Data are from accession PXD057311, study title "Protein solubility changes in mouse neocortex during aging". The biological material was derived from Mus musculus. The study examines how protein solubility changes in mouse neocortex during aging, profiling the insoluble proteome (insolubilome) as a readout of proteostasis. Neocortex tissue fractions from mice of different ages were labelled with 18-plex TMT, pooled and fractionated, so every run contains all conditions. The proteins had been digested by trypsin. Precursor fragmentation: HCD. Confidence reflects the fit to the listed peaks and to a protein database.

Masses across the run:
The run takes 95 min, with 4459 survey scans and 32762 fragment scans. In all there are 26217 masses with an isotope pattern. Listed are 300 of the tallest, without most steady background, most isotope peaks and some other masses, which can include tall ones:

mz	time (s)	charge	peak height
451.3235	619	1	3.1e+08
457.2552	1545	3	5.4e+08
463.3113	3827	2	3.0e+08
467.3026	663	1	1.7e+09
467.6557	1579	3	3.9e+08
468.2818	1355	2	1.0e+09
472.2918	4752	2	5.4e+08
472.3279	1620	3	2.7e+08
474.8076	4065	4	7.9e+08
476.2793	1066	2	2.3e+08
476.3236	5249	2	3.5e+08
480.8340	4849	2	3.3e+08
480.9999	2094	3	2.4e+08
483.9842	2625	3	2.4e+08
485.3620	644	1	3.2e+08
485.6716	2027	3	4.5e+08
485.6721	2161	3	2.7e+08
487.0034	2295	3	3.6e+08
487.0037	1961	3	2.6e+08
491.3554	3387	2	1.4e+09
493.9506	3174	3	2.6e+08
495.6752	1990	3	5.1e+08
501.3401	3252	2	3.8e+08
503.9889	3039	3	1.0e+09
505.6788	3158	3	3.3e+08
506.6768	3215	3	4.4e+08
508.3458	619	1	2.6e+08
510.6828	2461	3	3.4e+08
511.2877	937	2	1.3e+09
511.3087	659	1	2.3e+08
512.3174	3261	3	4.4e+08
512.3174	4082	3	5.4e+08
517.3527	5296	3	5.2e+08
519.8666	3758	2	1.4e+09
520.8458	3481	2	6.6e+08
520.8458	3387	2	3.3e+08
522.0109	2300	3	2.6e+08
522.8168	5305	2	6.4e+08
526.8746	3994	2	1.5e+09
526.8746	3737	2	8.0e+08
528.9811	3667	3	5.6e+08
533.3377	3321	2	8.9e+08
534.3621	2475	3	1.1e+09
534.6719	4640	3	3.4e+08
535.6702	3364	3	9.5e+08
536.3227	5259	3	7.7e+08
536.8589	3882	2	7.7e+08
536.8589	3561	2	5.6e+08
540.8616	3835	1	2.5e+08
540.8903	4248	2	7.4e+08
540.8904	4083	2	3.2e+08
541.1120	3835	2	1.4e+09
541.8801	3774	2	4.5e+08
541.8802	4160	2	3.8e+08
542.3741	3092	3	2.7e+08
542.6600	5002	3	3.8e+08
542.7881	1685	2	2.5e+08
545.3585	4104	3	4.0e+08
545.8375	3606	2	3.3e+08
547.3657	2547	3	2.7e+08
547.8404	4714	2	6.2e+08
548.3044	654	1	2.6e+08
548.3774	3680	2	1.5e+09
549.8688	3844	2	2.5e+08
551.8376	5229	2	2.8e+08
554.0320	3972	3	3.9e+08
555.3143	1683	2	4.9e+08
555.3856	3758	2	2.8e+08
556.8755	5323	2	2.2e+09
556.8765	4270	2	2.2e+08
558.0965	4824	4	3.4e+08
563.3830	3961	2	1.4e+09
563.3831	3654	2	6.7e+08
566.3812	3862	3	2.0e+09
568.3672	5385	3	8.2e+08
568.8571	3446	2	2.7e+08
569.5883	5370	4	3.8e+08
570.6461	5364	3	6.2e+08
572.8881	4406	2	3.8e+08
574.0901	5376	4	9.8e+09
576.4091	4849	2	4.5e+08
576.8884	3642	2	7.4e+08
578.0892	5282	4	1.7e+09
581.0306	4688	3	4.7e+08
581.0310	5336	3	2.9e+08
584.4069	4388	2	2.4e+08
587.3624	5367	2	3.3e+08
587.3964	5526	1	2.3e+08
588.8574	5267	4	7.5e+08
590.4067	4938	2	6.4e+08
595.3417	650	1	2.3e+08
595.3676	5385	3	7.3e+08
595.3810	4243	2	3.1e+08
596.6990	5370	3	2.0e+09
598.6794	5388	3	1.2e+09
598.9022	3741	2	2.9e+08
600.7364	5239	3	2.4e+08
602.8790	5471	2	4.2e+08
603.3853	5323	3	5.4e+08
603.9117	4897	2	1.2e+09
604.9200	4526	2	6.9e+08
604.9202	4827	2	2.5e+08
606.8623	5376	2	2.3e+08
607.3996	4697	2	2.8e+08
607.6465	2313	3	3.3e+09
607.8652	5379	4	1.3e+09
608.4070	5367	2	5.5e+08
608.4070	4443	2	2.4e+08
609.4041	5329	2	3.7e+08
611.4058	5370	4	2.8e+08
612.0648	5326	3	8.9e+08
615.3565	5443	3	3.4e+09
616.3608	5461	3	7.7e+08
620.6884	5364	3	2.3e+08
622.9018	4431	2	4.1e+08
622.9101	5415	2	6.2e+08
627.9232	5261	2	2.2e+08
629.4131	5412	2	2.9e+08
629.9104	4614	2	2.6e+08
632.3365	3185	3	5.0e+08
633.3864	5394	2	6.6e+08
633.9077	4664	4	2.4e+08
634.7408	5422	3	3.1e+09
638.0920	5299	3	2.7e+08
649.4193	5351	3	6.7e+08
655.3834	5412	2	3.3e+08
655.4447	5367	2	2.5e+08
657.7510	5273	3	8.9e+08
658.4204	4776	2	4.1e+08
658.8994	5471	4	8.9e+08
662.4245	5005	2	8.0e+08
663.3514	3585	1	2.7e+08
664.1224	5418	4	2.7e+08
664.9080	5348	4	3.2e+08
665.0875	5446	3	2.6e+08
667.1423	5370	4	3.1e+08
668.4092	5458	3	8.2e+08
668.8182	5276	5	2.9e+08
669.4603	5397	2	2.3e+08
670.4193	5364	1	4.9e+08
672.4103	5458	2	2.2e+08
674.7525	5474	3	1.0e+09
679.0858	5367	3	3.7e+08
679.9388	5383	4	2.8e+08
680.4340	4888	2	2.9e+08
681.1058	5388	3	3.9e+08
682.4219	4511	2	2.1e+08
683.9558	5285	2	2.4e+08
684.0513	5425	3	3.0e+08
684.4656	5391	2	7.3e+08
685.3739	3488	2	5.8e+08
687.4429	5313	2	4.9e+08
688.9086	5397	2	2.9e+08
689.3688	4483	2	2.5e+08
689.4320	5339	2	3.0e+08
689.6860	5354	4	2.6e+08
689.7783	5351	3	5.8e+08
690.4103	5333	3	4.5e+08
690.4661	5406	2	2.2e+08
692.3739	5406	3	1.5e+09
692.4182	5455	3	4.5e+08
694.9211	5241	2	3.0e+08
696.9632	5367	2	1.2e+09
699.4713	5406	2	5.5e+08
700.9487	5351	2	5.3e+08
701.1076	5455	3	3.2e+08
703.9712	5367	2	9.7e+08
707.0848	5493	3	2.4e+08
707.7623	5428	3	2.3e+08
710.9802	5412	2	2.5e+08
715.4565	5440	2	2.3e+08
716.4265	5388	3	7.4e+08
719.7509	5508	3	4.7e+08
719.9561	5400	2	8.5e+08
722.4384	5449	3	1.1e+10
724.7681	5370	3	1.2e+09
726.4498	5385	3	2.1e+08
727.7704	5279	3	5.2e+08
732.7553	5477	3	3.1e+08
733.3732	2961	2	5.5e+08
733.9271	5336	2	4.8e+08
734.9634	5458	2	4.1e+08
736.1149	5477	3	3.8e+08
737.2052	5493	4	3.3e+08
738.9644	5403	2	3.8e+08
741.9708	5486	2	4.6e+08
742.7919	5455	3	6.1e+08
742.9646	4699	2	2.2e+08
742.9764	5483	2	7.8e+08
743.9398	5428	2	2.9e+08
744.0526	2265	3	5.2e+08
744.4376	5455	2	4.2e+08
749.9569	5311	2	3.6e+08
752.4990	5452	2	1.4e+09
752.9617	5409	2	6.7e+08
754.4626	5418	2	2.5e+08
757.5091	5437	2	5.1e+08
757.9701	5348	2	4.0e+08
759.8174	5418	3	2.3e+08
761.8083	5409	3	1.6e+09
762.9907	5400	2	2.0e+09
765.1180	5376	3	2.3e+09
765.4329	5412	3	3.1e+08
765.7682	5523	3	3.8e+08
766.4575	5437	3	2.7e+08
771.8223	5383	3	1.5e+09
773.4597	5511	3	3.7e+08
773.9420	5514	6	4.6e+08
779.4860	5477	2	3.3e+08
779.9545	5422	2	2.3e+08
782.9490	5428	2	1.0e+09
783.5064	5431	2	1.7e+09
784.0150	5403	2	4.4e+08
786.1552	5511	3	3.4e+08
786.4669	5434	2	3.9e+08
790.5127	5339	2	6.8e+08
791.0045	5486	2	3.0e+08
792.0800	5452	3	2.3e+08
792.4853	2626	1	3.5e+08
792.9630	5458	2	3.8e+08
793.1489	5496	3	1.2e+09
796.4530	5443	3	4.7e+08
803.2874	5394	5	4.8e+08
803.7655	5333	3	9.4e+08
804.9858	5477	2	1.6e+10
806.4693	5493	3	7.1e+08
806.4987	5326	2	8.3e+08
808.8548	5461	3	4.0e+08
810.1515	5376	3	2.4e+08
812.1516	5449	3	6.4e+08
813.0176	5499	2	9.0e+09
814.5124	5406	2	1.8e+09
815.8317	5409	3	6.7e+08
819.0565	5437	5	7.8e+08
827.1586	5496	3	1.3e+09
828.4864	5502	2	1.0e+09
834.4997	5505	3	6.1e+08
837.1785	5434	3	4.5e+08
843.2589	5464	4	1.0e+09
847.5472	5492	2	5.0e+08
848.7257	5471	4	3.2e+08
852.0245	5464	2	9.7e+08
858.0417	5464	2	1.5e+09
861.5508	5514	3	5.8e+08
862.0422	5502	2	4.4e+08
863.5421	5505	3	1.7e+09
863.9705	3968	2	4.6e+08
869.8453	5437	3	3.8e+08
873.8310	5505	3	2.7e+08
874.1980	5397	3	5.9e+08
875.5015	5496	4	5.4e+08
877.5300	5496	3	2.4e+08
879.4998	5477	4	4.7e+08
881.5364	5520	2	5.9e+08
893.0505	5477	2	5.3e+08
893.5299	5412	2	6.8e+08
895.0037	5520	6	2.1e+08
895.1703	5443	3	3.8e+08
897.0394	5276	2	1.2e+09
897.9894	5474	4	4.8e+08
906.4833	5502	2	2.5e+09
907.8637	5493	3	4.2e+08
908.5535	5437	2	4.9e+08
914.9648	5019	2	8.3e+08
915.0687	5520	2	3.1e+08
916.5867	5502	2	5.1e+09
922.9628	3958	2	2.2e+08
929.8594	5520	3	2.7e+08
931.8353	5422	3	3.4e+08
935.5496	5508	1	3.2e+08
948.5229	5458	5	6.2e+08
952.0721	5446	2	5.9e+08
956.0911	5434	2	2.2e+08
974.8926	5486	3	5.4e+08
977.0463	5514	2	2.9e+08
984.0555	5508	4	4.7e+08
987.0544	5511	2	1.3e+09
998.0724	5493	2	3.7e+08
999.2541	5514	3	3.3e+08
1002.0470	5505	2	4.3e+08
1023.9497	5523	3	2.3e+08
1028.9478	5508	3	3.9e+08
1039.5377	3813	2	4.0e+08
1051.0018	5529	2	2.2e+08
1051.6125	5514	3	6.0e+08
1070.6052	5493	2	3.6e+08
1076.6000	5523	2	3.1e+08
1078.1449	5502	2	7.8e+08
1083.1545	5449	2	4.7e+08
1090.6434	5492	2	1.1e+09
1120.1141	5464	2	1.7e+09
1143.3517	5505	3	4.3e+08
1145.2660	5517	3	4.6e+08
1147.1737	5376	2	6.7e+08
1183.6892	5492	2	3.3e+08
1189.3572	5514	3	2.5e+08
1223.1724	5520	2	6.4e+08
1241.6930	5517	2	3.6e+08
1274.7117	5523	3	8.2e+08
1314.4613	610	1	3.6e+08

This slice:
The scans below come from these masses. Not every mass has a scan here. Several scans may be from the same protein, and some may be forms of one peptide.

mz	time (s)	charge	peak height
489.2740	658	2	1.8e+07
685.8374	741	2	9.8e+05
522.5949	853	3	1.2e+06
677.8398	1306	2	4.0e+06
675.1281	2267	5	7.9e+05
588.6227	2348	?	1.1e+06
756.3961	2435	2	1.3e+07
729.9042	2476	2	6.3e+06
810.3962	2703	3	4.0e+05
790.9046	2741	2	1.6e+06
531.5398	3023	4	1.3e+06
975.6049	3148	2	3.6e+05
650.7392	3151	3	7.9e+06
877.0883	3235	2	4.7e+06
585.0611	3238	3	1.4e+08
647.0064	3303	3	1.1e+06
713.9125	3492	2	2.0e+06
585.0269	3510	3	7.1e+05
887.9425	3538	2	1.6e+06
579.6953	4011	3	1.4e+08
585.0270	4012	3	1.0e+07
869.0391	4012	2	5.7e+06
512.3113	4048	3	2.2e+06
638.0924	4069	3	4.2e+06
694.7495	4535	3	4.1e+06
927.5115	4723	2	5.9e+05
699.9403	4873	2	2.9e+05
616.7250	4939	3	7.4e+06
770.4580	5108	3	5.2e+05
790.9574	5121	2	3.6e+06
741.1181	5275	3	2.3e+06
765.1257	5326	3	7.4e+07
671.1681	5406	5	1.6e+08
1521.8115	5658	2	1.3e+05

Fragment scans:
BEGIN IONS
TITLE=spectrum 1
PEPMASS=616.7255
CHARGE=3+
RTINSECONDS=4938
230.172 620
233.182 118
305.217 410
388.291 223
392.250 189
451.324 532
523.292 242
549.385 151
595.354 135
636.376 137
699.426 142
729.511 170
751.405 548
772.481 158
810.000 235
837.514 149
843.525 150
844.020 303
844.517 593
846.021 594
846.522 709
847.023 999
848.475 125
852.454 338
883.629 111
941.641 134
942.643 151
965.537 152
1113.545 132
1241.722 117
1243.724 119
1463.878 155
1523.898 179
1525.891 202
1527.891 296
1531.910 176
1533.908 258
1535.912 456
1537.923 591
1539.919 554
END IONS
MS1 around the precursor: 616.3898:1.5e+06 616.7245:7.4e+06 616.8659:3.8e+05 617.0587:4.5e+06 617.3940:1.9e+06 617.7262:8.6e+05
Assignments:
- y1, 451.324
- y2, 883.629
- y4(2+), 549.385
- b1, 392.250
- b2, 523.292
- b3, 636.376
- b4, 751.405
- b5, 852.454
- b6, 965.537
- b7(2+), 699.426
- cleaved tag, 305.217
Top hit: (+304.21)-SMLDTIK(+304.21)K(+304.21)
Reliability: 99%
Lower-ranked matches: none
Source protein: Glutamate receptor ionotropic, delta-1 (Grid1, Q61627)

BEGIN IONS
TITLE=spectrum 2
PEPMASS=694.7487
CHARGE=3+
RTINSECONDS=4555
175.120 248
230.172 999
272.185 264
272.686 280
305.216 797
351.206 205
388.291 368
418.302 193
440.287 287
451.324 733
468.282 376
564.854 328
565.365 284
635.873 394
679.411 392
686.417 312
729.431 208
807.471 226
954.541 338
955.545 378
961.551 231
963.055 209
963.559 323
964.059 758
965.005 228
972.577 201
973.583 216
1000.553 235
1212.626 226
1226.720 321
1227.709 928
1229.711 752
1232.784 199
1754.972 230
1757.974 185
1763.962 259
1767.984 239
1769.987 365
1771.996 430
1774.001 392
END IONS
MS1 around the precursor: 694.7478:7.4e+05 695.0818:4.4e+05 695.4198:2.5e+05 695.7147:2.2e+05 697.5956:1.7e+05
Assignments:
- y1, 451.324
- y2, 565.365
- y3, 679.411
- y4, 807.471
- y5, 954.541
- b1, 468.282
- b4(2+), 564.854
- a1, 440.287
- cleaved tag, 305.216
- y5 isotope, 955.545
Top hit: (+304.21)-YLK(+304.21)DFQNNK(+304.21)
Reliability: 99%
Lower-ranked matches: none
Source protein: Kinesin-like protein KIF1B (Kif1b, Q60575)

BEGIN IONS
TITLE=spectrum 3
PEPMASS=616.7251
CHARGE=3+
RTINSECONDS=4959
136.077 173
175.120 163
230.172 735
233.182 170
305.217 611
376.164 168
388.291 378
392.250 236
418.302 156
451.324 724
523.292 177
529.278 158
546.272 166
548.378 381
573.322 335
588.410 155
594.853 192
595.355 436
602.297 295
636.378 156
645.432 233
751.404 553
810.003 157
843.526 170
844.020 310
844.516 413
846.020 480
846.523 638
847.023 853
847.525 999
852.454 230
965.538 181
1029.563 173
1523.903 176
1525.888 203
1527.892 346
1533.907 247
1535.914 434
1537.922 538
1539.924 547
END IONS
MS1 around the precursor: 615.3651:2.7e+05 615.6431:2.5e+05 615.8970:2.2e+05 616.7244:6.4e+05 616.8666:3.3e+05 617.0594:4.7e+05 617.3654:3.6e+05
The same precursor as scan 1 and at about the same time. Shared peaks include that scan's b1, b2, b3, b4, b5, b6 and y1.
Assignments:
- y1, 451.324
- b1, 392.250
- b2, 523.292
- b3, 636.378
- b4, 751.404
- b5, 852.454
- b6, 965.538
- cleaved tag, 305.217
Top hit: (+304.21)-SMLDTIK(+304.21)K(+304.21)
Reliability: 99%
Lower-ranked matches: none
Source protein: Glutamate receptor ionotropic, delta-1 (Grid1, Q61627)

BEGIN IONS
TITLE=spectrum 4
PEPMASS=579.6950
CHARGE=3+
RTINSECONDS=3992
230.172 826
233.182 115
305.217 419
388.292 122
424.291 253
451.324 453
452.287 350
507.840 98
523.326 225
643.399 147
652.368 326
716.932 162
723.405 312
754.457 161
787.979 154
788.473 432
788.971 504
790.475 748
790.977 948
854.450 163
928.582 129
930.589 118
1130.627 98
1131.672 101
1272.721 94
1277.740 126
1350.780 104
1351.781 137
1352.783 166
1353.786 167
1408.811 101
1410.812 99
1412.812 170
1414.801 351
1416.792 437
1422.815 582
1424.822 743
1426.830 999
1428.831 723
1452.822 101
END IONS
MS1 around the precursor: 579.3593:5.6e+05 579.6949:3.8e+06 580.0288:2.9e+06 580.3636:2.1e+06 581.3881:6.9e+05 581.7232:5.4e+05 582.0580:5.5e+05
Assignments:
- y1, 451.324
- y3(2+), 507.840
- y6(2+), 643.399
- b1, 452.287
- b2, 523.326
- b3, 652.368
- b4, 723.405
- b5, 854.450
- a1, 424.291
- cleaved tag, 305.217
Top hit: (+304.21)-FAEAMK(+304.21)K(+304.21)
Reliability: 99%
Lower-ranked matches: none
Source protein: Succinate-semialdehyde dehydrogenase, mitochondrial (Aldh5a1, Q8BWF0)

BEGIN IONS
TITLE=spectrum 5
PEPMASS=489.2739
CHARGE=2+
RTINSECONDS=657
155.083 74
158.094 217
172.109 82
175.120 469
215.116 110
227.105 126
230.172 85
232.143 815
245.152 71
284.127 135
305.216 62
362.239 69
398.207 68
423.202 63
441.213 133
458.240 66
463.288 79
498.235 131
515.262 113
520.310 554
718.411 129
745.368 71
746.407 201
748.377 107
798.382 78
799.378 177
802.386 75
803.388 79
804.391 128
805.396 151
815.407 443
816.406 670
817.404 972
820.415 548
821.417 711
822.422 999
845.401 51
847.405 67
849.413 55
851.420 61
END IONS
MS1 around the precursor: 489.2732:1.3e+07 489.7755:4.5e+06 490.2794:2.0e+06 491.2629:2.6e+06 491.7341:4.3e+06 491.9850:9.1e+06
Assignments:
- y1, 175.120
- y2, 232.143
- y4, 458.240
- y5, 515.262
- b1, 362.239
- b2, 463.288
- b3, 520.310
- b5, 746.407
- y1-NH3, 158.094
- y2-NH3, 215.116
- y4-NH3, 441.213
- y5-NH3, 498.235
- a5, 718.411
- int GPE, 284.127
- cleaved tag, 305.216
Top hit: (+304.21)-GTGPEGR
Reliability: 99%
Lower-ranked matches: none
Source protein: Dihydrolipoyllysine-residue acetyltransferase component of pyruvate dehydrogenase complex, mitochondrial (Dlat, Q8BMF4)

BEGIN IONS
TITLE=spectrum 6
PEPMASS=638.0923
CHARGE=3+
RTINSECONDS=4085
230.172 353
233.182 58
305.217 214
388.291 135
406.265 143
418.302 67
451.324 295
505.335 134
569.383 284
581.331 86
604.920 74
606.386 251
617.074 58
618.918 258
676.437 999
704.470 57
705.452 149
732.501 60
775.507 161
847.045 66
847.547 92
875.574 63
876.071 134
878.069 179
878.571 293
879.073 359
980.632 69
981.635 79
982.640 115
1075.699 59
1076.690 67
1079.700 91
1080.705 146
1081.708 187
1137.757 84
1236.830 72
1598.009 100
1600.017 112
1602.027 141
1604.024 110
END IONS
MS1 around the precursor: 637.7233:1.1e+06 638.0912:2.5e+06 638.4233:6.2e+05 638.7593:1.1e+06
Assignments:
- y1, 451.324
- y3, 676.437
- y4, 775.507
- y7(2+), 704.470
- b1, 406.265
- b2, 505.335
- b3, 606.386
- b4, 705.452
- b5, 1137.757
- b5(2+), 569.383
- b6, 1236.830
- b6(2+), 618.918
- int VTVK(+304.21), 732.501
- cleaved tag, 305.217
Top hit: (+304.21)-TVTVK(+304.21)VPQK(+304.21)
Reliability: 99%
Lower-ranked matches: none
Source protein: Aldehyde dehydrogenase, mitochondrial (Aldh2, P47738)

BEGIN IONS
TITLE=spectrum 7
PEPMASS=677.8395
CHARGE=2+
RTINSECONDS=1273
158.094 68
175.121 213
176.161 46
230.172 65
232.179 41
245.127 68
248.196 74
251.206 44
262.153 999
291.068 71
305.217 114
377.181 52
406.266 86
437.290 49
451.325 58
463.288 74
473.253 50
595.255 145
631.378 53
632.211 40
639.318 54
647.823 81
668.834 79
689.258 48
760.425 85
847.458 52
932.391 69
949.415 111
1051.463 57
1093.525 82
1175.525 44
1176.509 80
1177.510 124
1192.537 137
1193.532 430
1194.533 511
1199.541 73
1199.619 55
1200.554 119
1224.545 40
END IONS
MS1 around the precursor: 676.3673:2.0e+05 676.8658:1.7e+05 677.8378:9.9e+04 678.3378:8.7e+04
Assignments:
- y1, 175.121
- y2, 262.153
- y3, 377.181
- y5, 595.255
- y9, 949.415
- b1, 406.266
- b2, 463.288
- b4, 631.378
- b5, 760.425
- b6, 847.458
- b8, 1093.525
- y1-NH3, 158.094
- y2-NH3, 245.127
- y9-NH3, 932.391
- precursor-H2O(2+), 668.834
- cleaved tag, 305.217
Top hit: (+304.21)-TGPAESMDSR
Reliability: 99%
Lower-ranked matches: none
Source protein: Signal-induced proliferation-associated 1-like protein 1 (Sipa1l1, Q8C0T5)

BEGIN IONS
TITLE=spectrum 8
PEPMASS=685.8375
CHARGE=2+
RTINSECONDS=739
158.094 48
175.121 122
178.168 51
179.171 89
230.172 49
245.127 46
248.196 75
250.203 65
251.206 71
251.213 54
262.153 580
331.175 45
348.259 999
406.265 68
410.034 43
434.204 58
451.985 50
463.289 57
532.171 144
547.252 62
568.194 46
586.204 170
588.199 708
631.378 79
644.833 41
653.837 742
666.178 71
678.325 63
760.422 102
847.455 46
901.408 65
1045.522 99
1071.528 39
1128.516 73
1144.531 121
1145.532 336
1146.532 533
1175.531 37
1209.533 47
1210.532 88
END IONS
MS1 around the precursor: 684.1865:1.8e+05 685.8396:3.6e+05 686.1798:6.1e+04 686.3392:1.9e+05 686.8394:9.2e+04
Relative to scan 7, this peptide measures about 16.00 Da heavier. Recurring here: scan 7's b1, b2, b4, b5, b6, y1 and y2.
Assignments:
- y1, 175.121
- y2, 262.153
- b1, 406.265
- b2, 463.289
- b4, 631.378
- b5, 760.422
- b6, 847.455
- y1-NH3, 158.094
- y2-NH3, 245.127
- y5-CH4SO, 547.252
- y9-CH4SO, 901.408
- b8-CH4SO, 1045.522
- precursor-CH4SO(2+), 653.837
Top hit: (+304.21)-TGPAESM(+15.99)DSR
Reliability: 99%
Lower-ranked matches: none
Source protein: Signal-induced proliferation-associated 1-like protein 1 (Sipa1l1, Q8C0T5)

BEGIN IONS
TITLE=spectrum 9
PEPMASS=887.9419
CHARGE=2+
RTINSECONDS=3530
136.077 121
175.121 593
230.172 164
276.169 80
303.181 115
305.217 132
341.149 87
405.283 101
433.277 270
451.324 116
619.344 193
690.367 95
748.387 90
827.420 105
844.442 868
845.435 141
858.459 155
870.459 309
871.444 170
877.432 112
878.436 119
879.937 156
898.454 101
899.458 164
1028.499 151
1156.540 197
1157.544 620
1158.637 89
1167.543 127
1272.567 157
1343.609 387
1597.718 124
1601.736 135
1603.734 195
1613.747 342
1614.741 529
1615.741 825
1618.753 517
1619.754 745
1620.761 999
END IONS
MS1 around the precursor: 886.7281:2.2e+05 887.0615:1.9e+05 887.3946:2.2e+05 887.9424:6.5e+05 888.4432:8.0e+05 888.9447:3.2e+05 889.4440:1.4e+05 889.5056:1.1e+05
Assignments:
- y1, 175.121
- y2, 276.169
- y8, 898.454
- y10, 1156.540
- b1, 433.277
- b3, 619.344
- b4, 748.387
- b5, 877.432
- a1, 405.283
- Imm-Y, 136.077
- cleaved tag, 305.217
- b5 isotope, 878.436
Top hit: (+304.21)-QADEEMTGYVATR
Reliability: 99%
Lower-ranked matches: none
Source protein: Mitogen-activated protein kinase 11 (Mapk11, Q9WUI1)

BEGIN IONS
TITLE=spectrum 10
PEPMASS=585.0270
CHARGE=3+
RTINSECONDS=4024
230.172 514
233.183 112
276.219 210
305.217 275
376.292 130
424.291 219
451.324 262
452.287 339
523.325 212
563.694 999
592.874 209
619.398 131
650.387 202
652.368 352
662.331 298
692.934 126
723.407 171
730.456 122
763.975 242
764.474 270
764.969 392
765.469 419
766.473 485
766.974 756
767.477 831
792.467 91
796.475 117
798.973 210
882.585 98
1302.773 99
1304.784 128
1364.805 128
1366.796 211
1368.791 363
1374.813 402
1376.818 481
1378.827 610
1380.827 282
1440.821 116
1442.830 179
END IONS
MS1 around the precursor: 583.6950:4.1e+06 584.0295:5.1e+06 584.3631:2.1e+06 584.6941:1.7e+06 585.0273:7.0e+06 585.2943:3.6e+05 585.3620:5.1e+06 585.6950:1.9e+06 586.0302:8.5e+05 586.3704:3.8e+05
Compared with scan 4, this peptide measures about 16.00 Da heavier. The peaks in common include that scan's b1, b2, b3, b4 and y1.
Assignments:
- y1, 451.324
- b1, 452.287
- b2, 523.325
- b3, 652.368
- b4, 723.407
- a1, 424.291
- precursor-CH4SO(3+), 563.694
- cleaved tag, 305.217
Top hit: (+304.21)-FAEAM(+15.99)K(+304.21)K(+304.21)
Reliability: 90%
Lower-ranked matches: none
Source protein: Succinate-semialdehyde dehydrogenase, mitochondrial (Aldh5a1, Q8BWF0)

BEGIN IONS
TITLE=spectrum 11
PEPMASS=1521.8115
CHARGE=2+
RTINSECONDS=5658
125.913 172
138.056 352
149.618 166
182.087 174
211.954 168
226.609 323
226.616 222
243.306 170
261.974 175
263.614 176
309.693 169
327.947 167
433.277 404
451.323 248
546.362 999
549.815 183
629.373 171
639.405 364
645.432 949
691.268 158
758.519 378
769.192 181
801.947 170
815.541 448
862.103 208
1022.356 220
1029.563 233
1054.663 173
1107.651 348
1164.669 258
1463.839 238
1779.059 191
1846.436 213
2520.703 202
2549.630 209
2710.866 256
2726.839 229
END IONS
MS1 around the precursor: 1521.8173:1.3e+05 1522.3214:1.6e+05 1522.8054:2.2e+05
Assignments:
- y1, 451.323
- y3, 639.405
- y6, 1029.563
- b2, 433.277
- b3, 546.362
- b4, 645.432
- b5, 758.519
- b6, 815.541
- b8, 1107.651
- b9, 1164.669
- b11, 1463.839
Top hit: (+304.21)-GALVLGYEGWLAGYQMNFETSK(+304.21)
Reliability: 99%
Lower-ranked matches: none
Source protein: Non-selective voltage-gated ion channel VDAC1 (Vdac1, Q60932)

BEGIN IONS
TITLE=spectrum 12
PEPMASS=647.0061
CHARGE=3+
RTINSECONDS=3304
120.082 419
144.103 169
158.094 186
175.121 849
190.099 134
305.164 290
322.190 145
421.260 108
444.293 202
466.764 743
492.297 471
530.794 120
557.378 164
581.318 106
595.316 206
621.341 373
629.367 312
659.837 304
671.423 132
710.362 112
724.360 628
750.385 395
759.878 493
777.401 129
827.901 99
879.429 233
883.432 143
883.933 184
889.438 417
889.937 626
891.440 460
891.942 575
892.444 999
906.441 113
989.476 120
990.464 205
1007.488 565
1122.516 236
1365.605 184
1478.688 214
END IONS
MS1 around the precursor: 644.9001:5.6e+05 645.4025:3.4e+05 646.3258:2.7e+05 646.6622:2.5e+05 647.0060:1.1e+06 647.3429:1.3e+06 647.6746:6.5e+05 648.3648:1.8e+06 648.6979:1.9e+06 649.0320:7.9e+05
Assignments:
- y1, 175.121
- y2, 322.190
- y3, 421.260
- y4, 492.297
- y5, 621.341
- y6, 750.385
- y7, 879.429
- y8, 1007.488
- y9, 1122.516
- y11, 1365.605
- y12, 1478.688
- b5(2+), 466.764
- b6(2+), 530.794
- b7(2+), 595.316
- b8(2+), 659.837
- b9(2+), 724.360
- b10(2+), 759.878
- y1-NH3, 158.094
- y2-NH3, 305.164
- y8-H2O, 989.476
- y8-NH3, 990.464
- b2-NH3, 557.378
- b3-NH3, 671.423
- Imm-F, 120.082
Top hit: (+304.21)-RINEDQEEEAVFR
Reliability: 99%
Lower-ranked matches: none
Source protein: Cytosolic endo-beta-N-acetylglucosaminidase (Engase, Q8BX80)

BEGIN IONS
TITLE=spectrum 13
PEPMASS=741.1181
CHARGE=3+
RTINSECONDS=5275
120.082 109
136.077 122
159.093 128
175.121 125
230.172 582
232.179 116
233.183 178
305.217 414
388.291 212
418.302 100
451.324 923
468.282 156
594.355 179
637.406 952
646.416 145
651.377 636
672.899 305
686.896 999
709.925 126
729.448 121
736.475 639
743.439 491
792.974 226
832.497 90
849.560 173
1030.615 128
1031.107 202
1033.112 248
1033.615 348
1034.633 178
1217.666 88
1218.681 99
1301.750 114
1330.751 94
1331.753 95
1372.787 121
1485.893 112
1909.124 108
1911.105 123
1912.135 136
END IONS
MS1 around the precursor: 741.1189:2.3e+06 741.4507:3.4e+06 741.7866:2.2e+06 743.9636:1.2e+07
Assignments:
- y1, 451.324
- y2, 637.406
- y3, 736.475
- y4, 849.560
- y6, 1034.633
- b1, 468.282
- b5(2+), 594.355
- b6, 1301.750
- b6(2+), 651.377
- b7, 1372.787
- b7(2+), 686.896
- b8(2+), 743.439
- b9(2+), 792.974
- Imm-Y, 136.077
- Imm-W, 159.093
- cleaved tag, 305.217
Top hit: (+304.21)-YK(+304.21)ASENAIVWK(+304.21)
Reliability: 99%
Lower-ranked matches: none
Source protein: AP-2 complex subunit mu (Ap2m1, P84091)

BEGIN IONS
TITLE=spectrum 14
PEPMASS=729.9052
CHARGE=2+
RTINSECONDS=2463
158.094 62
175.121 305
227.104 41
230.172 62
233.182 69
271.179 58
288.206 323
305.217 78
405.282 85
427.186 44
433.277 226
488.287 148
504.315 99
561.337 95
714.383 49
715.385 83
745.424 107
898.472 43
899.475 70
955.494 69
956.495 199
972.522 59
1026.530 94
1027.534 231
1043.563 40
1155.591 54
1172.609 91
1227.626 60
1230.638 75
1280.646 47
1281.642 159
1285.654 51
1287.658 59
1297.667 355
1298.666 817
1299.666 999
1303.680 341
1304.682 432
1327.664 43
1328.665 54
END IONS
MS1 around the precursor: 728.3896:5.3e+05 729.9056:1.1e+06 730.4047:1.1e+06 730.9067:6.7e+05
Assignments:
- y1, 175.121
- y2, 288.206
- y4, 488.287
- y6, 714.383
- y8, 898.472
- y9, 955.494
- y10, 1026.530
- b1, 433.277
- b2, 504.315
- b3, 561.337
- b5, 745.424
- y1-NH3, 158.094
- y2-NH3, 271.179
- a1, 405.282
- int PEAE, 427.186
- cleaved tag, 305.217
Top hit: (+304.21)-QAGPSPEAELR
Reliability: 99%
Lower-ranked matches: none
Source protein: Ribosome biogenesis regulatory protein homolog (Rrs1, Q9CYH6)

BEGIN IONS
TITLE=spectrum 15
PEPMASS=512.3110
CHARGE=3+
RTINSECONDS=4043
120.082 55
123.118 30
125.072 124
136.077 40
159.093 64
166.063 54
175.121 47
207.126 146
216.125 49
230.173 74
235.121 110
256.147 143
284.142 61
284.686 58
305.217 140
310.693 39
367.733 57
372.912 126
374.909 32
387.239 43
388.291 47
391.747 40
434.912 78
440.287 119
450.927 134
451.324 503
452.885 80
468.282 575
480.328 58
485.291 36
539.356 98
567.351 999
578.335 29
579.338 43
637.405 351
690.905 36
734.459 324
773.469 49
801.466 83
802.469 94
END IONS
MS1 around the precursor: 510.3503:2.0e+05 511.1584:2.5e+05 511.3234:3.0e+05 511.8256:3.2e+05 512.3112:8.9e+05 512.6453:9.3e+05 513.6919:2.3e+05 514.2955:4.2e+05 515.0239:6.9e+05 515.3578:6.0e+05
Assignments:
- y1, 451.324
- y2, 637.405
- y3, 734.459
- y3(2+), 367.733
- b1, 468.282
- b2, 567.351
- b4, 801.466
- y2-NH3(2+), 310.693
- a1, 440.287
- a2, 539.356
- a4, 773.469
- int PH-CO, 207.126
- int PH, 235.121
- int PW-CO, 256.147
- int PW, 284.142
- Imm-Y, 136.077
- Imm-W, 159.093
- cleaved tag, 305.217
Top hit: (+304.21)-YVPHPWK(+304.21)
Reliability: 95%
Lower-ranked matches: none
Source protein: Cytoplasmic dynein 2 heavy chain 1 (Dync2h1, Q45VK7)

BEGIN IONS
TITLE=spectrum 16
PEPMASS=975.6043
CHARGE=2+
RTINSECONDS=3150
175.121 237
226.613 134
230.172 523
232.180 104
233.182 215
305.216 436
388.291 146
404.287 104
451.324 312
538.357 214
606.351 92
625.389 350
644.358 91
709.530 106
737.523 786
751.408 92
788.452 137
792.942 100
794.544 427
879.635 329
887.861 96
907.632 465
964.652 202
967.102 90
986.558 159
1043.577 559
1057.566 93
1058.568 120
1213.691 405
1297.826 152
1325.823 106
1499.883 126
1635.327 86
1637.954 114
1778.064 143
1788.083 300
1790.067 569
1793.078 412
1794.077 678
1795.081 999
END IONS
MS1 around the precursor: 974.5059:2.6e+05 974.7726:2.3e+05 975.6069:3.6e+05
Assignments:
- y1, 451.324
- y2, 538.357
- y3, 625.389
- y4, 788.452
- y6, 986.558
- y7, 1043.577
- y9, 1213.691
- b1, 737.523
- b2, 794.544
- b3, 907.632
- b4, 964.652
- b7, 1325.823
- b9, 1499.883
- a1, 709.530
- a3, 879.635
- a7, 1297.826
- cleaved tag, 305.216
Top hit: (+304.21)-K(+304.21)GIGPTYSSK(+304.21)
Reliability: 99%
Lower-ranked matches: none
Source protein: Adenylosuccinate synthetase isozyme 1 (Adss1, P28650)

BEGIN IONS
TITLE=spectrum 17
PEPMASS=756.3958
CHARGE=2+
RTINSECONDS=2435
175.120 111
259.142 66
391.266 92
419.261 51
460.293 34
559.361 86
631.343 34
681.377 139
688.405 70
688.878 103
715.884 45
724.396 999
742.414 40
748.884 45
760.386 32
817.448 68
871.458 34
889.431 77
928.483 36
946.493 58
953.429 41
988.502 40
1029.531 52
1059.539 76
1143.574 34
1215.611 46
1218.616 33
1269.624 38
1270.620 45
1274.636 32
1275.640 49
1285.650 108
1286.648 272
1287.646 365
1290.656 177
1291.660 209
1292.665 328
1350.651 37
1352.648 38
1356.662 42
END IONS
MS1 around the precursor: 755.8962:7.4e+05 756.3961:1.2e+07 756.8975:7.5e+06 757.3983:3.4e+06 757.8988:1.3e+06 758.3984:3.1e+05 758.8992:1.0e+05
Assignments:
- y1, 175.120
- y4, 460.293
- y5, 559.361
- y6, 688.405
- y7, 817.448
- y8, 946.493
- b1, 419.261
- b5, 953.429
- y2-NH3, 259.142
- y8-H2O, 928.483
- y9-CH4SO, 1029.531
- b3-CH4SO, 631.343
- b4-CH4SO, 760.386
- b5-CH4SO, 889.431
- b6-CH4SO, 988.502
- b7-CH4SO, 1059.539
- b8-H2O, 1218.616
- a1, 391.266
- precursor-CH4SO(2+), 724.396
Top hit: (+304.21)-NM(+15.99)EEEVAITR
Reliability: 99%
Lower-ranked matches: none
Source protein: 2-oxoglutarate dehydrogenase complex component E1 (Ogdh, Q60597)

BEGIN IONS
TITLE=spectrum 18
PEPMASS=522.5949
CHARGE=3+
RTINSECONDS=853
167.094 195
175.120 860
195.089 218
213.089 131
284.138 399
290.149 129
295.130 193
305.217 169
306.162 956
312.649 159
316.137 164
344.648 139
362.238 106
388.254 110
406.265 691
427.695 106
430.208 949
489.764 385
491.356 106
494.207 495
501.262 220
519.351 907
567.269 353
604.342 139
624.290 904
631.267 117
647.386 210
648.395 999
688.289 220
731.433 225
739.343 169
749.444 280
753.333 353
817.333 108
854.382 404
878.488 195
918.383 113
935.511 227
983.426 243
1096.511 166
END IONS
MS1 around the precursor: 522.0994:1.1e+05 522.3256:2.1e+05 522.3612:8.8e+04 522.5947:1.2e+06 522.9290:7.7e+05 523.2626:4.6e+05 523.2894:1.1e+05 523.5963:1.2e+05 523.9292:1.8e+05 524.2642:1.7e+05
Assignments:
- y1, 175.120
- y2, 290.149
- y4, 494.207
- y5, 631.267
- y5(2+), 316.137
- y6, 688.289
- y6(2+), 344.648
- y7, 817.333
- y8, 918.383
- b1, 406.265
- b2, 519.351
- b3, 648.395
- b4, 749.444
- b5, 878.488
- b6, 935.511
- y4-CH4SO, 430.208
- y5-CH4SO, 567.269
- y5-CH4SO(2+), 284.138
- y6-CH4SO, 624.290
- y6-CH4SO(2+), 312.649
- y7-CH4SO, 753.333
- y8-CH4SO, 854.382
- y9-CH4SO, 983.426
- y10-CH4SO, 1096.511
- b4-H2O, 731.433
- a2, 491.356
- precursor-CH4SO(3+), 501.262
- int GH-CO, 167.094
- int GH, 195.089
- cleaved tag, 305.217
Top hit: (+304.21)-TLETEGHGM(+15.99)DR
Reliability: 99%
Lower-ranked matches: none
Source protein: Signal-induced proliferation-associated 1-like protein 1 (Sipa1l1, Q8C0T5)

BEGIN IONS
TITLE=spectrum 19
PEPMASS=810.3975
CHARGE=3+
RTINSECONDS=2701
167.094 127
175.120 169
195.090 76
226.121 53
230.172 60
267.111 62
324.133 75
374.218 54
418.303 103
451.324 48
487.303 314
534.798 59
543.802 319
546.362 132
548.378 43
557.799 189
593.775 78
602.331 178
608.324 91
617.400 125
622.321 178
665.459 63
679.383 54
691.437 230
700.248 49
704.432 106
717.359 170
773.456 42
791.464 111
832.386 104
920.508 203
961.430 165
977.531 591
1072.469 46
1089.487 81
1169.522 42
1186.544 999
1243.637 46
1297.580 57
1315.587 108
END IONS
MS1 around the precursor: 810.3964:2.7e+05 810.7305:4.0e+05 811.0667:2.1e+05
Assignments:
- y1, 175.120
- y3, 374.218
- y4, 487.303
- y5, 602.331
- y6, 717.359
- y7, 832.386
- y8, 961.430
- y9, 1089.487
- y10, 1186.544
- y10(2+), 593.775
- y11, 1315.587
- b1, 418.303
- b2, 546.362
- b3, 617.400
- b4, 704.432
- b5, 791.464
- b6, 920.508
- b7, 977.531
- b8(2+), 557.799
- b9, 1243.637
- b9(2+), 622.321
- y9-NH3, 1072.469
- y10-NH3, 1169.522
- y11-H2O, 1297.580
- b5-H2O, 773.456
- int GH-CO, 167.094
- int GH, 195.090
- int PQ, 226.121
- int HE, 267.111
- int EGH, 324.133
- int PQEDDD, 700.248
Top hit: (+304.21)-LQASSEGHEPQEDDDLAQR
Reliability: 99%
Lower-ranked matches: none
Source protein: Small ribosomal subunit protein mS23 (Mrps23, Q8VE22)

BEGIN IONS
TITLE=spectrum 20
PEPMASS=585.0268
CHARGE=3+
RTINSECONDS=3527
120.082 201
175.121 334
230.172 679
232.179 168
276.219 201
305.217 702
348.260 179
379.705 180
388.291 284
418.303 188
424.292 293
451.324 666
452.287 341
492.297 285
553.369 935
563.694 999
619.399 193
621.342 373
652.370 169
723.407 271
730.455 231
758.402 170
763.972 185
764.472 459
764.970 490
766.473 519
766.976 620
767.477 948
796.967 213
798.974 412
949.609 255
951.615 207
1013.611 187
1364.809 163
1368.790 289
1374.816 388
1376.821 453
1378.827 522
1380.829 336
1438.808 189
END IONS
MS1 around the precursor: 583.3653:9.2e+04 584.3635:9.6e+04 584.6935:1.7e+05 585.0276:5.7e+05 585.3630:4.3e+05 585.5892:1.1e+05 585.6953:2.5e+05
The same precursor as scan 10, but 8 min earlier. Shared peaks include that scan's b1, b3, b4 and y1.
Assignments:
- y1, 451.324
- b1, 452.287
- b3, 652.370
- b4, 723.407
- y3-NH3, 1013.611
- a1, 424.292
- Imm-F, 120.082
- cleaved tag, 305.217
Top hit: (+304.21)-FAEAM(+15.99)K(+304.21)K(+304.21)
Reliability: 90%
Lower-ranked matches: none
Source protein: Succinate-semialdehyde dehydrogenase, mitochondrial (Aldh5a1, Q8BWF0)

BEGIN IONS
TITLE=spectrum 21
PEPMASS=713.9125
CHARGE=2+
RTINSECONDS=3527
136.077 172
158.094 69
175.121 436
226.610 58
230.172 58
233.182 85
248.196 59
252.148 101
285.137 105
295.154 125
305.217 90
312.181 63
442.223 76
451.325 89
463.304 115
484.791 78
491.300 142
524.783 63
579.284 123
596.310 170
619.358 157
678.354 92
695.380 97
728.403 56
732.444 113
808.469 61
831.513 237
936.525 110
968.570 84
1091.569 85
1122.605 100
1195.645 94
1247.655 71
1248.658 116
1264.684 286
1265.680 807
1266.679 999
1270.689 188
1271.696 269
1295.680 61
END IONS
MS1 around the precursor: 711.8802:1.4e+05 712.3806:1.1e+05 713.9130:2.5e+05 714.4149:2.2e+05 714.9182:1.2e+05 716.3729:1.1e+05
Assignments:
- y1, 175.121
- y2, 312.181
- y4, 596.310
- y5, 695.380
- y6, 808.469
- y7, 936.525
- b1, 491.300
- b2, 619.358
- b3, 732.444
- b4, 831.513
- b5, 968.570
- b5(2+), 484.791
- y1-NH3, 158.094
- y2-NH3, 295.154
- y3-NH3, 442.223
- y4-NH3, 579.284
- y5-NH3, 678.354
- a1, 463.304
- cleaved tag, 305.217
Top hit: (+304.21)-WQIVHFHR
Reliability: 99%
Lower-ranked matches: none
Source protein: Calcium/calmodulin-dependent protein kinase type II subunit alpha (Camk2a, P11798)

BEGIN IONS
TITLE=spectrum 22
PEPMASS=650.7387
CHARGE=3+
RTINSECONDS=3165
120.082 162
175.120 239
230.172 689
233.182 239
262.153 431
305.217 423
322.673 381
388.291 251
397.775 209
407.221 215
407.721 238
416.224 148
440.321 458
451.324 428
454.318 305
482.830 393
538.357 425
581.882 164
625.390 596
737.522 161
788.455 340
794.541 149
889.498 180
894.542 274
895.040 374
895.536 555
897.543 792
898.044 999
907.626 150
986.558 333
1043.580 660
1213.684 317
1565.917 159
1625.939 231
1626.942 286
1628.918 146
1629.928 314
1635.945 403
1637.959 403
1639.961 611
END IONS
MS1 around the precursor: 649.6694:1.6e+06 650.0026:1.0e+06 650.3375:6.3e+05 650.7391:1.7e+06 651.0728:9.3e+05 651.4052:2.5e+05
The same neutral mass as scan 16, at another charge and at about the same time. Shared peaks include that scan's b3, y1, y2, y3, y4, y6, y7 and y9.
Assignments:
- y1, 451.324
- y2, 538.357
- y3, 625.390
- y4, 788.455
- y5, 889.498
- y6, 986.558
- y7, 1043.580
- y9, 1213.684
- b1, 737.522
- b2, 794.541
- b2(2+), 397.775
- b3, 907.626
- b3(2+), 454.318
- b4(2+), 482.830
- b6(2+), 581.882
- cleaved tag, 305.217
Top hit: (+304.21)-K(+304.21)GIGPTYSSK(+304.21)
Reliability: 99%
Lower-ranked matches: none
Source protein: Adenylosuccinate synthetase isozyme 1 (Adss1, P28650)

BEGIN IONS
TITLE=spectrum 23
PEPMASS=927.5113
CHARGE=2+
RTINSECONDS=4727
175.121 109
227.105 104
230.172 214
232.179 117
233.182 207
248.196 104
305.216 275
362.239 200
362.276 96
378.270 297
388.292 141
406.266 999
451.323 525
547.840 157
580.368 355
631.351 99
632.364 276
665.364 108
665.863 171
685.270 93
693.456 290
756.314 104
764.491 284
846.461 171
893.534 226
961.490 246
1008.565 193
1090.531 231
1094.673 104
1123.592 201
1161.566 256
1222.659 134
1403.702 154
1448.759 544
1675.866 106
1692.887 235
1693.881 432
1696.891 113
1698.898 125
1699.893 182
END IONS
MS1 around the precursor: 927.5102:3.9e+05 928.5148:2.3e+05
Assignments:
- y1, 451.323
- y2, 580.368
- y3, 693.456
- y4, 764.491
- y5, 893.534
- y6, 1008.565
- y7, 1123.592
- y8, 1222.659
- y10, 1448.759
- b1, 406.266
- b3, 632.364
- b5, 846.461
- b6, 961.490
- b7, 1090.531
- b8, 1161.566
- b10, 1403.702
- a1, 378.270
- int PE, 227.105
- int PEVDDE, 685.270
- cleaved tag, 305.216
Top hit: (+304.21)-TPEVDDEALEK(+304.21)
Reliability: 99%
Lower-ranked matches: none
Source protein: Beta-lactoglobulin (LGB, P02754, Bos taurus), a common contaminant

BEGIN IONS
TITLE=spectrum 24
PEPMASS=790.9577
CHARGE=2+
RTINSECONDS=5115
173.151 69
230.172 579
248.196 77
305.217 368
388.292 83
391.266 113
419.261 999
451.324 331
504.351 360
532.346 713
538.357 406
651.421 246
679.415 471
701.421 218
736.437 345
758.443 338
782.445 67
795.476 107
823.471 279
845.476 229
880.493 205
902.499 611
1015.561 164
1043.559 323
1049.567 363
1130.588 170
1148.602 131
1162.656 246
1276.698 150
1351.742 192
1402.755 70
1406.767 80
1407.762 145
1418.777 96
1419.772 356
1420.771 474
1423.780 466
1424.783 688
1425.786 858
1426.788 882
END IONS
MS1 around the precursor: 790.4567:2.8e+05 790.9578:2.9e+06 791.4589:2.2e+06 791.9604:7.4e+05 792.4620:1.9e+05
Assignments:
- y1, 451.324
- y2, 538.357
- y3, 701.421
- y4, 758.443
- y5, 845.476
- y6, 902.499
- y7, 1049.567
- y8, 1162.656
- b1, 419.261
- b2, 532.346
- b3, 679.415
- b4, 736.437
- b5, 823.471
- b6, 880.493
- b7, 1043.559
- b8, 1130.588
- a1, 391.266
- a2, 504.351
- a3, 651.421
- a5, 795.476
- a7, 1015.561
- precursor-NH3(2+), 782.445
- cleaved tag, 305.217
Top hit: (+304.21)-NLFGSGYSK(+304.21)
Reliability: 99%
Lower-ranked matches: none
Source protein: Kinesin-like protein KIF1B (Kif1b, Q60575)

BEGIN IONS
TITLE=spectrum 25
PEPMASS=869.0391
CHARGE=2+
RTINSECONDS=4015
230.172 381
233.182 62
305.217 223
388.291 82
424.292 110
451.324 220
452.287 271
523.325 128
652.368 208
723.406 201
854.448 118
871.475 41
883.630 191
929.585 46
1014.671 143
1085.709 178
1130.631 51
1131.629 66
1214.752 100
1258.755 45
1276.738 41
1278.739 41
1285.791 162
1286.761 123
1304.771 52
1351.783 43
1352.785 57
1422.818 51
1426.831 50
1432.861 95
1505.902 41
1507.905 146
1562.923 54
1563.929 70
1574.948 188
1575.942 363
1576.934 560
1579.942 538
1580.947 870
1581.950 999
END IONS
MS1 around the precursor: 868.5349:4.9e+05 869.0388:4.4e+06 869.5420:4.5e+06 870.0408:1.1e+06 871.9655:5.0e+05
Same neutral mass as scan 4, in a different charge state and at about the same time. The peaks in common include that scan's b1, b2, b3, b4, b5 and y1.
Assignments:
- y1, 451.324
- y2, 883.630
- y3, 1014.671
- y4, 1085.709
- y5, 1214.752
- y6, 1285.791
- b1, 452.287
- b2, 523.325
- b3, 652.368
- b4, 723.406
- b5, 854.448
- b6, 1286.761
- a1, 424.292
- a6, 1258.755
- cleaved tag, 305.217
Top hit: (+304.21)-FAEAMK(+304.21)K(+304.21)
Reliability: 99%
Lower-ranked matches: none
Source protein: Succinate-semialdehyde dehydrogenase, mitochondrial (Aldh5a1, Q8BWF0)

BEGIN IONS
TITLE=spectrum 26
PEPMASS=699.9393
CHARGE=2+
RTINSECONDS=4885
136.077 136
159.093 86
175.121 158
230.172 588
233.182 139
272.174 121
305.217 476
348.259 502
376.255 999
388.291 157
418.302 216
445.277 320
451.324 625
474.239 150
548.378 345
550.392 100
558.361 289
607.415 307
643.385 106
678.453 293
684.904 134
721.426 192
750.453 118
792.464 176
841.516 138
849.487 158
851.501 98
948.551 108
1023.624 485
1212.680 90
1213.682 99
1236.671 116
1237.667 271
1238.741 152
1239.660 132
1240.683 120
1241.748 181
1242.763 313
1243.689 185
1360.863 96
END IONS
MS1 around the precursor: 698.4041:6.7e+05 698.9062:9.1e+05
Assignments:
- y1, 451.324
- y2, 548.378
- b1, 418.302
- b4, 750.453
- b5, 851.501
- b6, 948.551
- cleaved tag, 305.217
Top hit: (+304.21)-LAFNTPK(+304.21)
Reliability: 80%
Lower-ranked matches: another sequence or form [20%]
Source protein: Signal-induced proliferation-associated 1-like protein 1 (Sipa1l1, Q8C0T5), if the peptide is right

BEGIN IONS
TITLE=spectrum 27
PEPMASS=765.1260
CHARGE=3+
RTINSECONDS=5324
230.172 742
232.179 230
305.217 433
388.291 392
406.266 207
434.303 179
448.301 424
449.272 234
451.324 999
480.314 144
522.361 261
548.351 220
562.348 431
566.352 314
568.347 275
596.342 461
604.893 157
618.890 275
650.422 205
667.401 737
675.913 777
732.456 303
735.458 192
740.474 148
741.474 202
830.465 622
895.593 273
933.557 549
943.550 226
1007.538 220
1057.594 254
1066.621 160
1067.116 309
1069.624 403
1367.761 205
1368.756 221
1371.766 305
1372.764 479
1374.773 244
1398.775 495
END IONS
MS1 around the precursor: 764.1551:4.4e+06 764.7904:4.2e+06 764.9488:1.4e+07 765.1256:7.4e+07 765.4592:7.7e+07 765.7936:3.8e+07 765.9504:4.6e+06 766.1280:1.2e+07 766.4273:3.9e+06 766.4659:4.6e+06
Assignments:
- y1, 451.324
- y2, 566.352
- y3, 667.401
- y4, 830.465
- y5, 943.550
- y6, 1057.594
- y9, 1398.775
- b1, 406.266
- b3, 895.593
- b3(2+), 448.301
- b5(2+), 562.348
- b6(2+), 618.890
- b7(2+), 675.913
- b8(2+), 732.456
- cleaved tag, 305.217
Top hit: (+304.21)-TGK(+304.21)PMINLYTDK(+304.21)
Reliability: 99%
Lower-ranked matches: none
Source protein: TAF15 RNA polymerase II, TATA box binding protein (TBP)-associated factor (Taf15, Q8BQ46)
Likely co-fragmented peptide: (+304.21)-GSFPWQAK(+304.21), 2+, precursor 764.95. Ions: b2 449.272, y2 522.361, b3 596.342, y3 650.422, y5 933.557, b6 1007.538

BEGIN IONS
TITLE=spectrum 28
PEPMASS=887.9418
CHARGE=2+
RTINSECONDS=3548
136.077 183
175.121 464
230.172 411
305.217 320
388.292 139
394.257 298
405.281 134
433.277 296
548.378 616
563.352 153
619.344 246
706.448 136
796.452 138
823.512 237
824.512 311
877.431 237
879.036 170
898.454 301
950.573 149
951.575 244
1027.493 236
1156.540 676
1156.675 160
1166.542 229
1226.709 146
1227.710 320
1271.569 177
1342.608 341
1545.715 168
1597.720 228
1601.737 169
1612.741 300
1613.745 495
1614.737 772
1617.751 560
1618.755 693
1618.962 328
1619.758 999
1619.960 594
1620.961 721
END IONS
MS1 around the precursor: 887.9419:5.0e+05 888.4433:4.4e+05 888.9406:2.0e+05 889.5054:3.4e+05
The same precursor as scan 9 and at about the same time. Recurring here: that scan's b1, b3, b5, y1, y8 and y10.
Assignments:
- y1, 175.121
- y8, 898.454
- y9, 1027.493
- y10, 1156.540
- y11, 1271.569
- y12, 1342.608
- b1, 433.277
- b3, 619.344
- b5, 877.431
- b8, 1166.542
- a1, 405.281
- Imm-Y, 136.077
- cleaved tag, 305.217
Top hit: (+304.21)-QADEEMTGYVATR
Reliability: 99%
Lower-ranked matches: none
Source protein: Mitogen-activated protein kinase 11 (Mapk11, Q9WUI1)

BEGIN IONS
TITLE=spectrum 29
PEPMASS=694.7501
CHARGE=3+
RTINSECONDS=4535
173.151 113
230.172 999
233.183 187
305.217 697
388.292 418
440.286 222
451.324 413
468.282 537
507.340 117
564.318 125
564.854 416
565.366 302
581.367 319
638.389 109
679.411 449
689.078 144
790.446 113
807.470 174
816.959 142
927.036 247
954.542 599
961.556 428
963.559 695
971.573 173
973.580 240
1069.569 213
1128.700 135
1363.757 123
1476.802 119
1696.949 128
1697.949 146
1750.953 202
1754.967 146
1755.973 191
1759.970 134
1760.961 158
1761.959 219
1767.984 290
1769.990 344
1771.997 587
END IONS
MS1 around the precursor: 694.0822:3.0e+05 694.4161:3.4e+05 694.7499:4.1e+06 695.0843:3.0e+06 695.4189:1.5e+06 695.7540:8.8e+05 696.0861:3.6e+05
Same precursor as scan 2 and at about the same time. Shared peaks include scan 2's b1, b4(2+), y1, y2, y3, y4 and y5.
Assignments:
- y1, 451.324
- y2, 565.366
- y3, 679.411
- y4, 807.470
- y5, 954.542
- y6, 1069.569
- b1, 468.282
- b2, 581.367
- b3(2+), 507.340
- b4, 1128.700
- b4(2+), 564.854
- b5(2+), 638.389
- y4-NH3, 790.446
- a1, 440.286
- precursor-NH3(3+), 689.078
- cleaved tag, 305.217
Top hit: (+304.21)-YLK(+304.21)DFQNNK(+304.21)
Reliability: 99%
Lower-ranked matches: none
Source protein: Kinesin-like protein KIF1B (Kif1b, Q60575)

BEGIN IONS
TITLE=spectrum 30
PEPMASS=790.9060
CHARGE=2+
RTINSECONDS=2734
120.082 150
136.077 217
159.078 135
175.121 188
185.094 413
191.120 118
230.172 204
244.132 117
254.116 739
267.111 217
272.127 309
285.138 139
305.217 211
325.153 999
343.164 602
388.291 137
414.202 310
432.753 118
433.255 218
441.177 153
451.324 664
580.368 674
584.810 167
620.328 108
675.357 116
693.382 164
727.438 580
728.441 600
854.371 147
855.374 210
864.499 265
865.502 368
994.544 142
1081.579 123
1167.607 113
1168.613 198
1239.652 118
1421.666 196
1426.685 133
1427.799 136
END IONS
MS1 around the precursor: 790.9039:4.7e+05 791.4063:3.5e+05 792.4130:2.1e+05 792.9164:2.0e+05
Assignments:
- y1, 451.324
- y2, 580.368
- y3, 727.438
- y4, 864.499
- y7, 1167.607
- b2, 185.094
- b3, 272.127
- b4, 343.164
- b5, 414.202
- b9, 854.371
- b3-H2O, 254.116
- b4-H2O, 325.153
- a3, 244.132
- int AS, 159.078
- int EH, 267.111
- int HF, 285.138
- int SSEH, 441.177
- Imm-F, 120.082
- cleaved tag, 305.217
Top hit: (+42.01)-AASAASSEHFEK(+304.21)
Reliability: 99%
Lower-ranked matches: none
Source protein: Vesicle transport through interaction with t-SNAREs homolog 1B (Vti1b, O88384)

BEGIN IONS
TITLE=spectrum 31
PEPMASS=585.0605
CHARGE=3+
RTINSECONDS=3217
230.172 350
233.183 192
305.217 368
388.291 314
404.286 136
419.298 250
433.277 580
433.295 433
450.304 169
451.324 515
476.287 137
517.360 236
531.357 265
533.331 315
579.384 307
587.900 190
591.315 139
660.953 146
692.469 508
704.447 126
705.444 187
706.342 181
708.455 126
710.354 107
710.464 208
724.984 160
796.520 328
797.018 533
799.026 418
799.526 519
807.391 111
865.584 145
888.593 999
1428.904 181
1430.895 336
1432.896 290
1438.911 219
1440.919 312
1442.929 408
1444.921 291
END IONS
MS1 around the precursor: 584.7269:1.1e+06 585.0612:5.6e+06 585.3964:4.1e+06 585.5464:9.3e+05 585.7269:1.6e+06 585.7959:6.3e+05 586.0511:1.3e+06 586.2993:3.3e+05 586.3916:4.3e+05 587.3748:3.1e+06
Assignments:
- y1, 451.324
- y2, 579.384
- y3, 692.469
- y5, 888.593
- y6(2+), 660.953
- b1, 433.277
- b2, 865.584
- b2(2+), 433.295
- b4(2+), 531.357
- b5(2+), 587.900
- cleaved tag, 305.217
Top hit: (+304.21)-QK(+304.21)PVLQK(+304.21)
Reliability: 99%
Lower-ranked matches: none
Source protein: 2-oxoglutarate dehydrogenase complex component E1 (Ogdh, Q60597)

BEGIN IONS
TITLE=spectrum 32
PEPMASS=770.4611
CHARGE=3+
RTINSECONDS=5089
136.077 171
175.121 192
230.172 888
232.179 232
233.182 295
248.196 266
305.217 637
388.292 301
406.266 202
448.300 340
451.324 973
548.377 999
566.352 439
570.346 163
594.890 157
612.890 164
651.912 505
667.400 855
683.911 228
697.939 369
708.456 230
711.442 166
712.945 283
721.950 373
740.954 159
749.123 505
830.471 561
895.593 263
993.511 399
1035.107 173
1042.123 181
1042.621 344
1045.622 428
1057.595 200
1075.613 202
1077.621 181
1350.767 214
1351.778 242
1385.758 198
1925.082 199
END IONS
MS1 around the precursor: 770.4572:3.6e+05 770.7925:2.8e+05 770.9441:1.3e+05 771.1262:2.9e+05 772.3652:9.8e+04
Against scan 27, the neutral mass is about 16.01 Da heavier. The peaks in common include that scan's b1, b3, b3(2+), y1, y2, y3, y4 and y6. Shifted by that mass, divided by the ion's charge: that scan's b5(2+) to 570.346, b7(2+) to 683.911.
Assignments:
- y1, 451.324
- y2, 566.352
- y3, 667.400
- y4, 830.471
- y6, 1057.595
- b1, 406.266
- b3, 895.593
- b3(2+), 448.300
- b5(2+), 570.346
- b7(2+), 683.911
- y9-CH4SO, 1350.767
- precursor-CH4SO(3+), 749.123
- Imm-Y, 136.077
- cleaved tag, 305.217
- y9-CH4SO isotope, 1351.778
Top hit: (+304.21)-TGK(+304.21)PM(+15.99)INLYTDK(+304.21)
Reliability: 99%
Lower-ranked matches: none
Source protein: TAF15 RNA polymerase II, TATA box binding protein (TBP)-associated factor (Taf15, Q8BQ46)

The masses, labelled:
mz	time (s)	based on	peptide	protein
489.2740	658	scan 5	(+304.21)-GTGPEGR	Dlat
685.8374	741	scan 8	(+304.21)-TGPAESM(+15.99)DSR	Sipa1l1
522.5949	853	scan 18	(+304.21)-TLETEGHGM(+15.99)DR	Sipa1l1
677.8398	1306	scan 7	(+304.21)-TGPAESMDSR	Sipa1l1
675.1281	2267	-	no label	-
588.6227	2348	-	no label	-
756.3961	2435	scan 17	(+304.21)-NM(+15.99)EEEVAITR	Ogdh
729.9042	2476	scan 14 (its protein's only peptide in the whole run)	(+304.21)-QAGPSPEAELR	Rrs1 (rests on one peptide)
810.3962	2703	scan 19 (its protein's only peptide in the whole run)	(+304.21)-LQASSEGHEPQEDDDLAQR	Mrps23 (rests on one peptide)
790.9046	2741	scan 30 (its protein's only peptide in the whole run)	(+42.01)-AASAASSEHFEK(+304.21)	Vti1b (rests on one peptide)
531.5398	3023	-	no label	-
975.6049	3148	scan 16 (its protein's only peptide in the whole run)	(+304.21)-K(+304.21)GIGPTYSSK(+304.21)	Adss1 (rests on one peptide)
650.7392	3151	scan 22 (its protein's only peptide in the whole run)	(+304.21)-K(+304.21)GIGPTYSSK(+304.21)	Adss1 (rests on one peptide)
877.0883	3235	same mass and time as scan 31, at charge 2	(+304.21)-QK(+304.21)PVLQK(+304.21)	Ogdh
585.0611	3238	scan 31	(+304.21)-QK(+304.21)PVLQK(+304.21)	Ogdh
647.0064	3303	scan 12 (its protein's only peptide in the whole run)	(+304.21)-RINEDQEEEAVFR	Engase (rests on one peptide)
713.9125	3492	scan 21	(+304.21)-WQIVHFHR	Camk2a
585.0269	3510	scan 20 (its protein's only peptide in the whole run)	(+304.21)-FAEAM(+15.99)K(+304.21)K(+304.21)	Aldh5a1 (rests on one peptide)
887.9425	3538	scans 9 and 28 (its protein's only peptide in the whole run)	(+304.21)-QADEEMTGYVATR	Mapk11 (rests on one peptide)
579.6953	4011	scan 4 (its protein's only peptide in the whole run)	(+304.21)-FAEAMK(+304.21)K(+304.21)	Aldh5a1 (rests on one peptide)
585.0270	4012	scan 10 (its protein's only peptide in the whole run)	(+304.21)-FAEAM(+15.99)K(+304.21)K(+304.21)	Aldh5a1 (rests on one peptide)
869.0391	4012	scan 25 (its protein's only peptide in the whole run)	(+304.21)-FAEAMK(+304.21)K(+304.21)	Aldh5a1 (rests on one peptide)
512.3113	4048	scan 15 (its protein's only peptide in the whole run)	(+304.21)-YVPHPWK(+304.21)	Dync2h1 (rests on one peptide)
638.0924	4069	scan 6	(+304.21)-TVTVK(+304.21)VPQK(+304.21)	Aldh2
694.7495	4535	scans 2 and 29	(+304.21)-YLK(+304.21)DFQNNK(+304.21)	Kif1b
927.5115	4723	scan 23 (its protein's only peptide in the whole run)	(+304.21)-TPEVDDEALEK(+304.21)	LGB of Bos taurus, a contaminant (rests on one peptide)
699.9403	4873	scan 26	(+304.21)-LAFNTPK(+304.21) (uncertain)	Sipa1l1, if the peptide is right
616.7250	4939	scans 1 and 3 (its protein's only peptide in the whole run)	(+304.21)-SMLDTIK(+304.21)K(+304.21)	Grid1 (rests on one peptide)
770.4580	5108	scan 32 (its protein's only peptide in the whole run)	(+304.21)-TGK(+304.21)PM(+15.99)INLYTDK(+304.21)	Taf15 (rests on one peptide)
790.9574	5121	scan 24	(+304.21)-NLFGSGYSK(+304.21)	Kif1b
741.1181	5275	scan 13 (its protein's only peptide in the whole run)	(+304.21)-YK(+304.21)ASENAIVWK(+304.21)	Ap2m1 (rests on one peptide)
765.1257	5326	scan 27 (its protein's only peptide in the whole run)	(+304.21)-TGK(+304.21)PMINLYTDK(+304.21)	Taf15 (rests on one peptide)
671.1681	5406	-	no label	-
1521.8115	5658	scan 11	(+304.21)-GALVLGYEGWLAGYQMNFETSK(+304.21)	Vdac1

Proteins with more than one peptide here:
- Scans 2, 24 and 29: 2 peptides of Kinesin-like protein KIF1B (Kif1b, Q60575). These scans cover residues 408-416 and 1423-1431 of its 1816 residues.
- Scans 7, 8 and 18: 2 peptides of Signal-induced proliferation-associated 1-like protein 1 (Sipa1l1, Q8C0T5). These scans cover residues 143-152 and 1355-1365 of its 1782 residues. Scan 26 may belong here too.
- Scans 17 and 31: 2 peptides of 2-oxoglutarate dehydrogenase complex component E1 (Ogdh, Q60597). These scans cover residues 533-539 and 920-929 of its 1023 residues.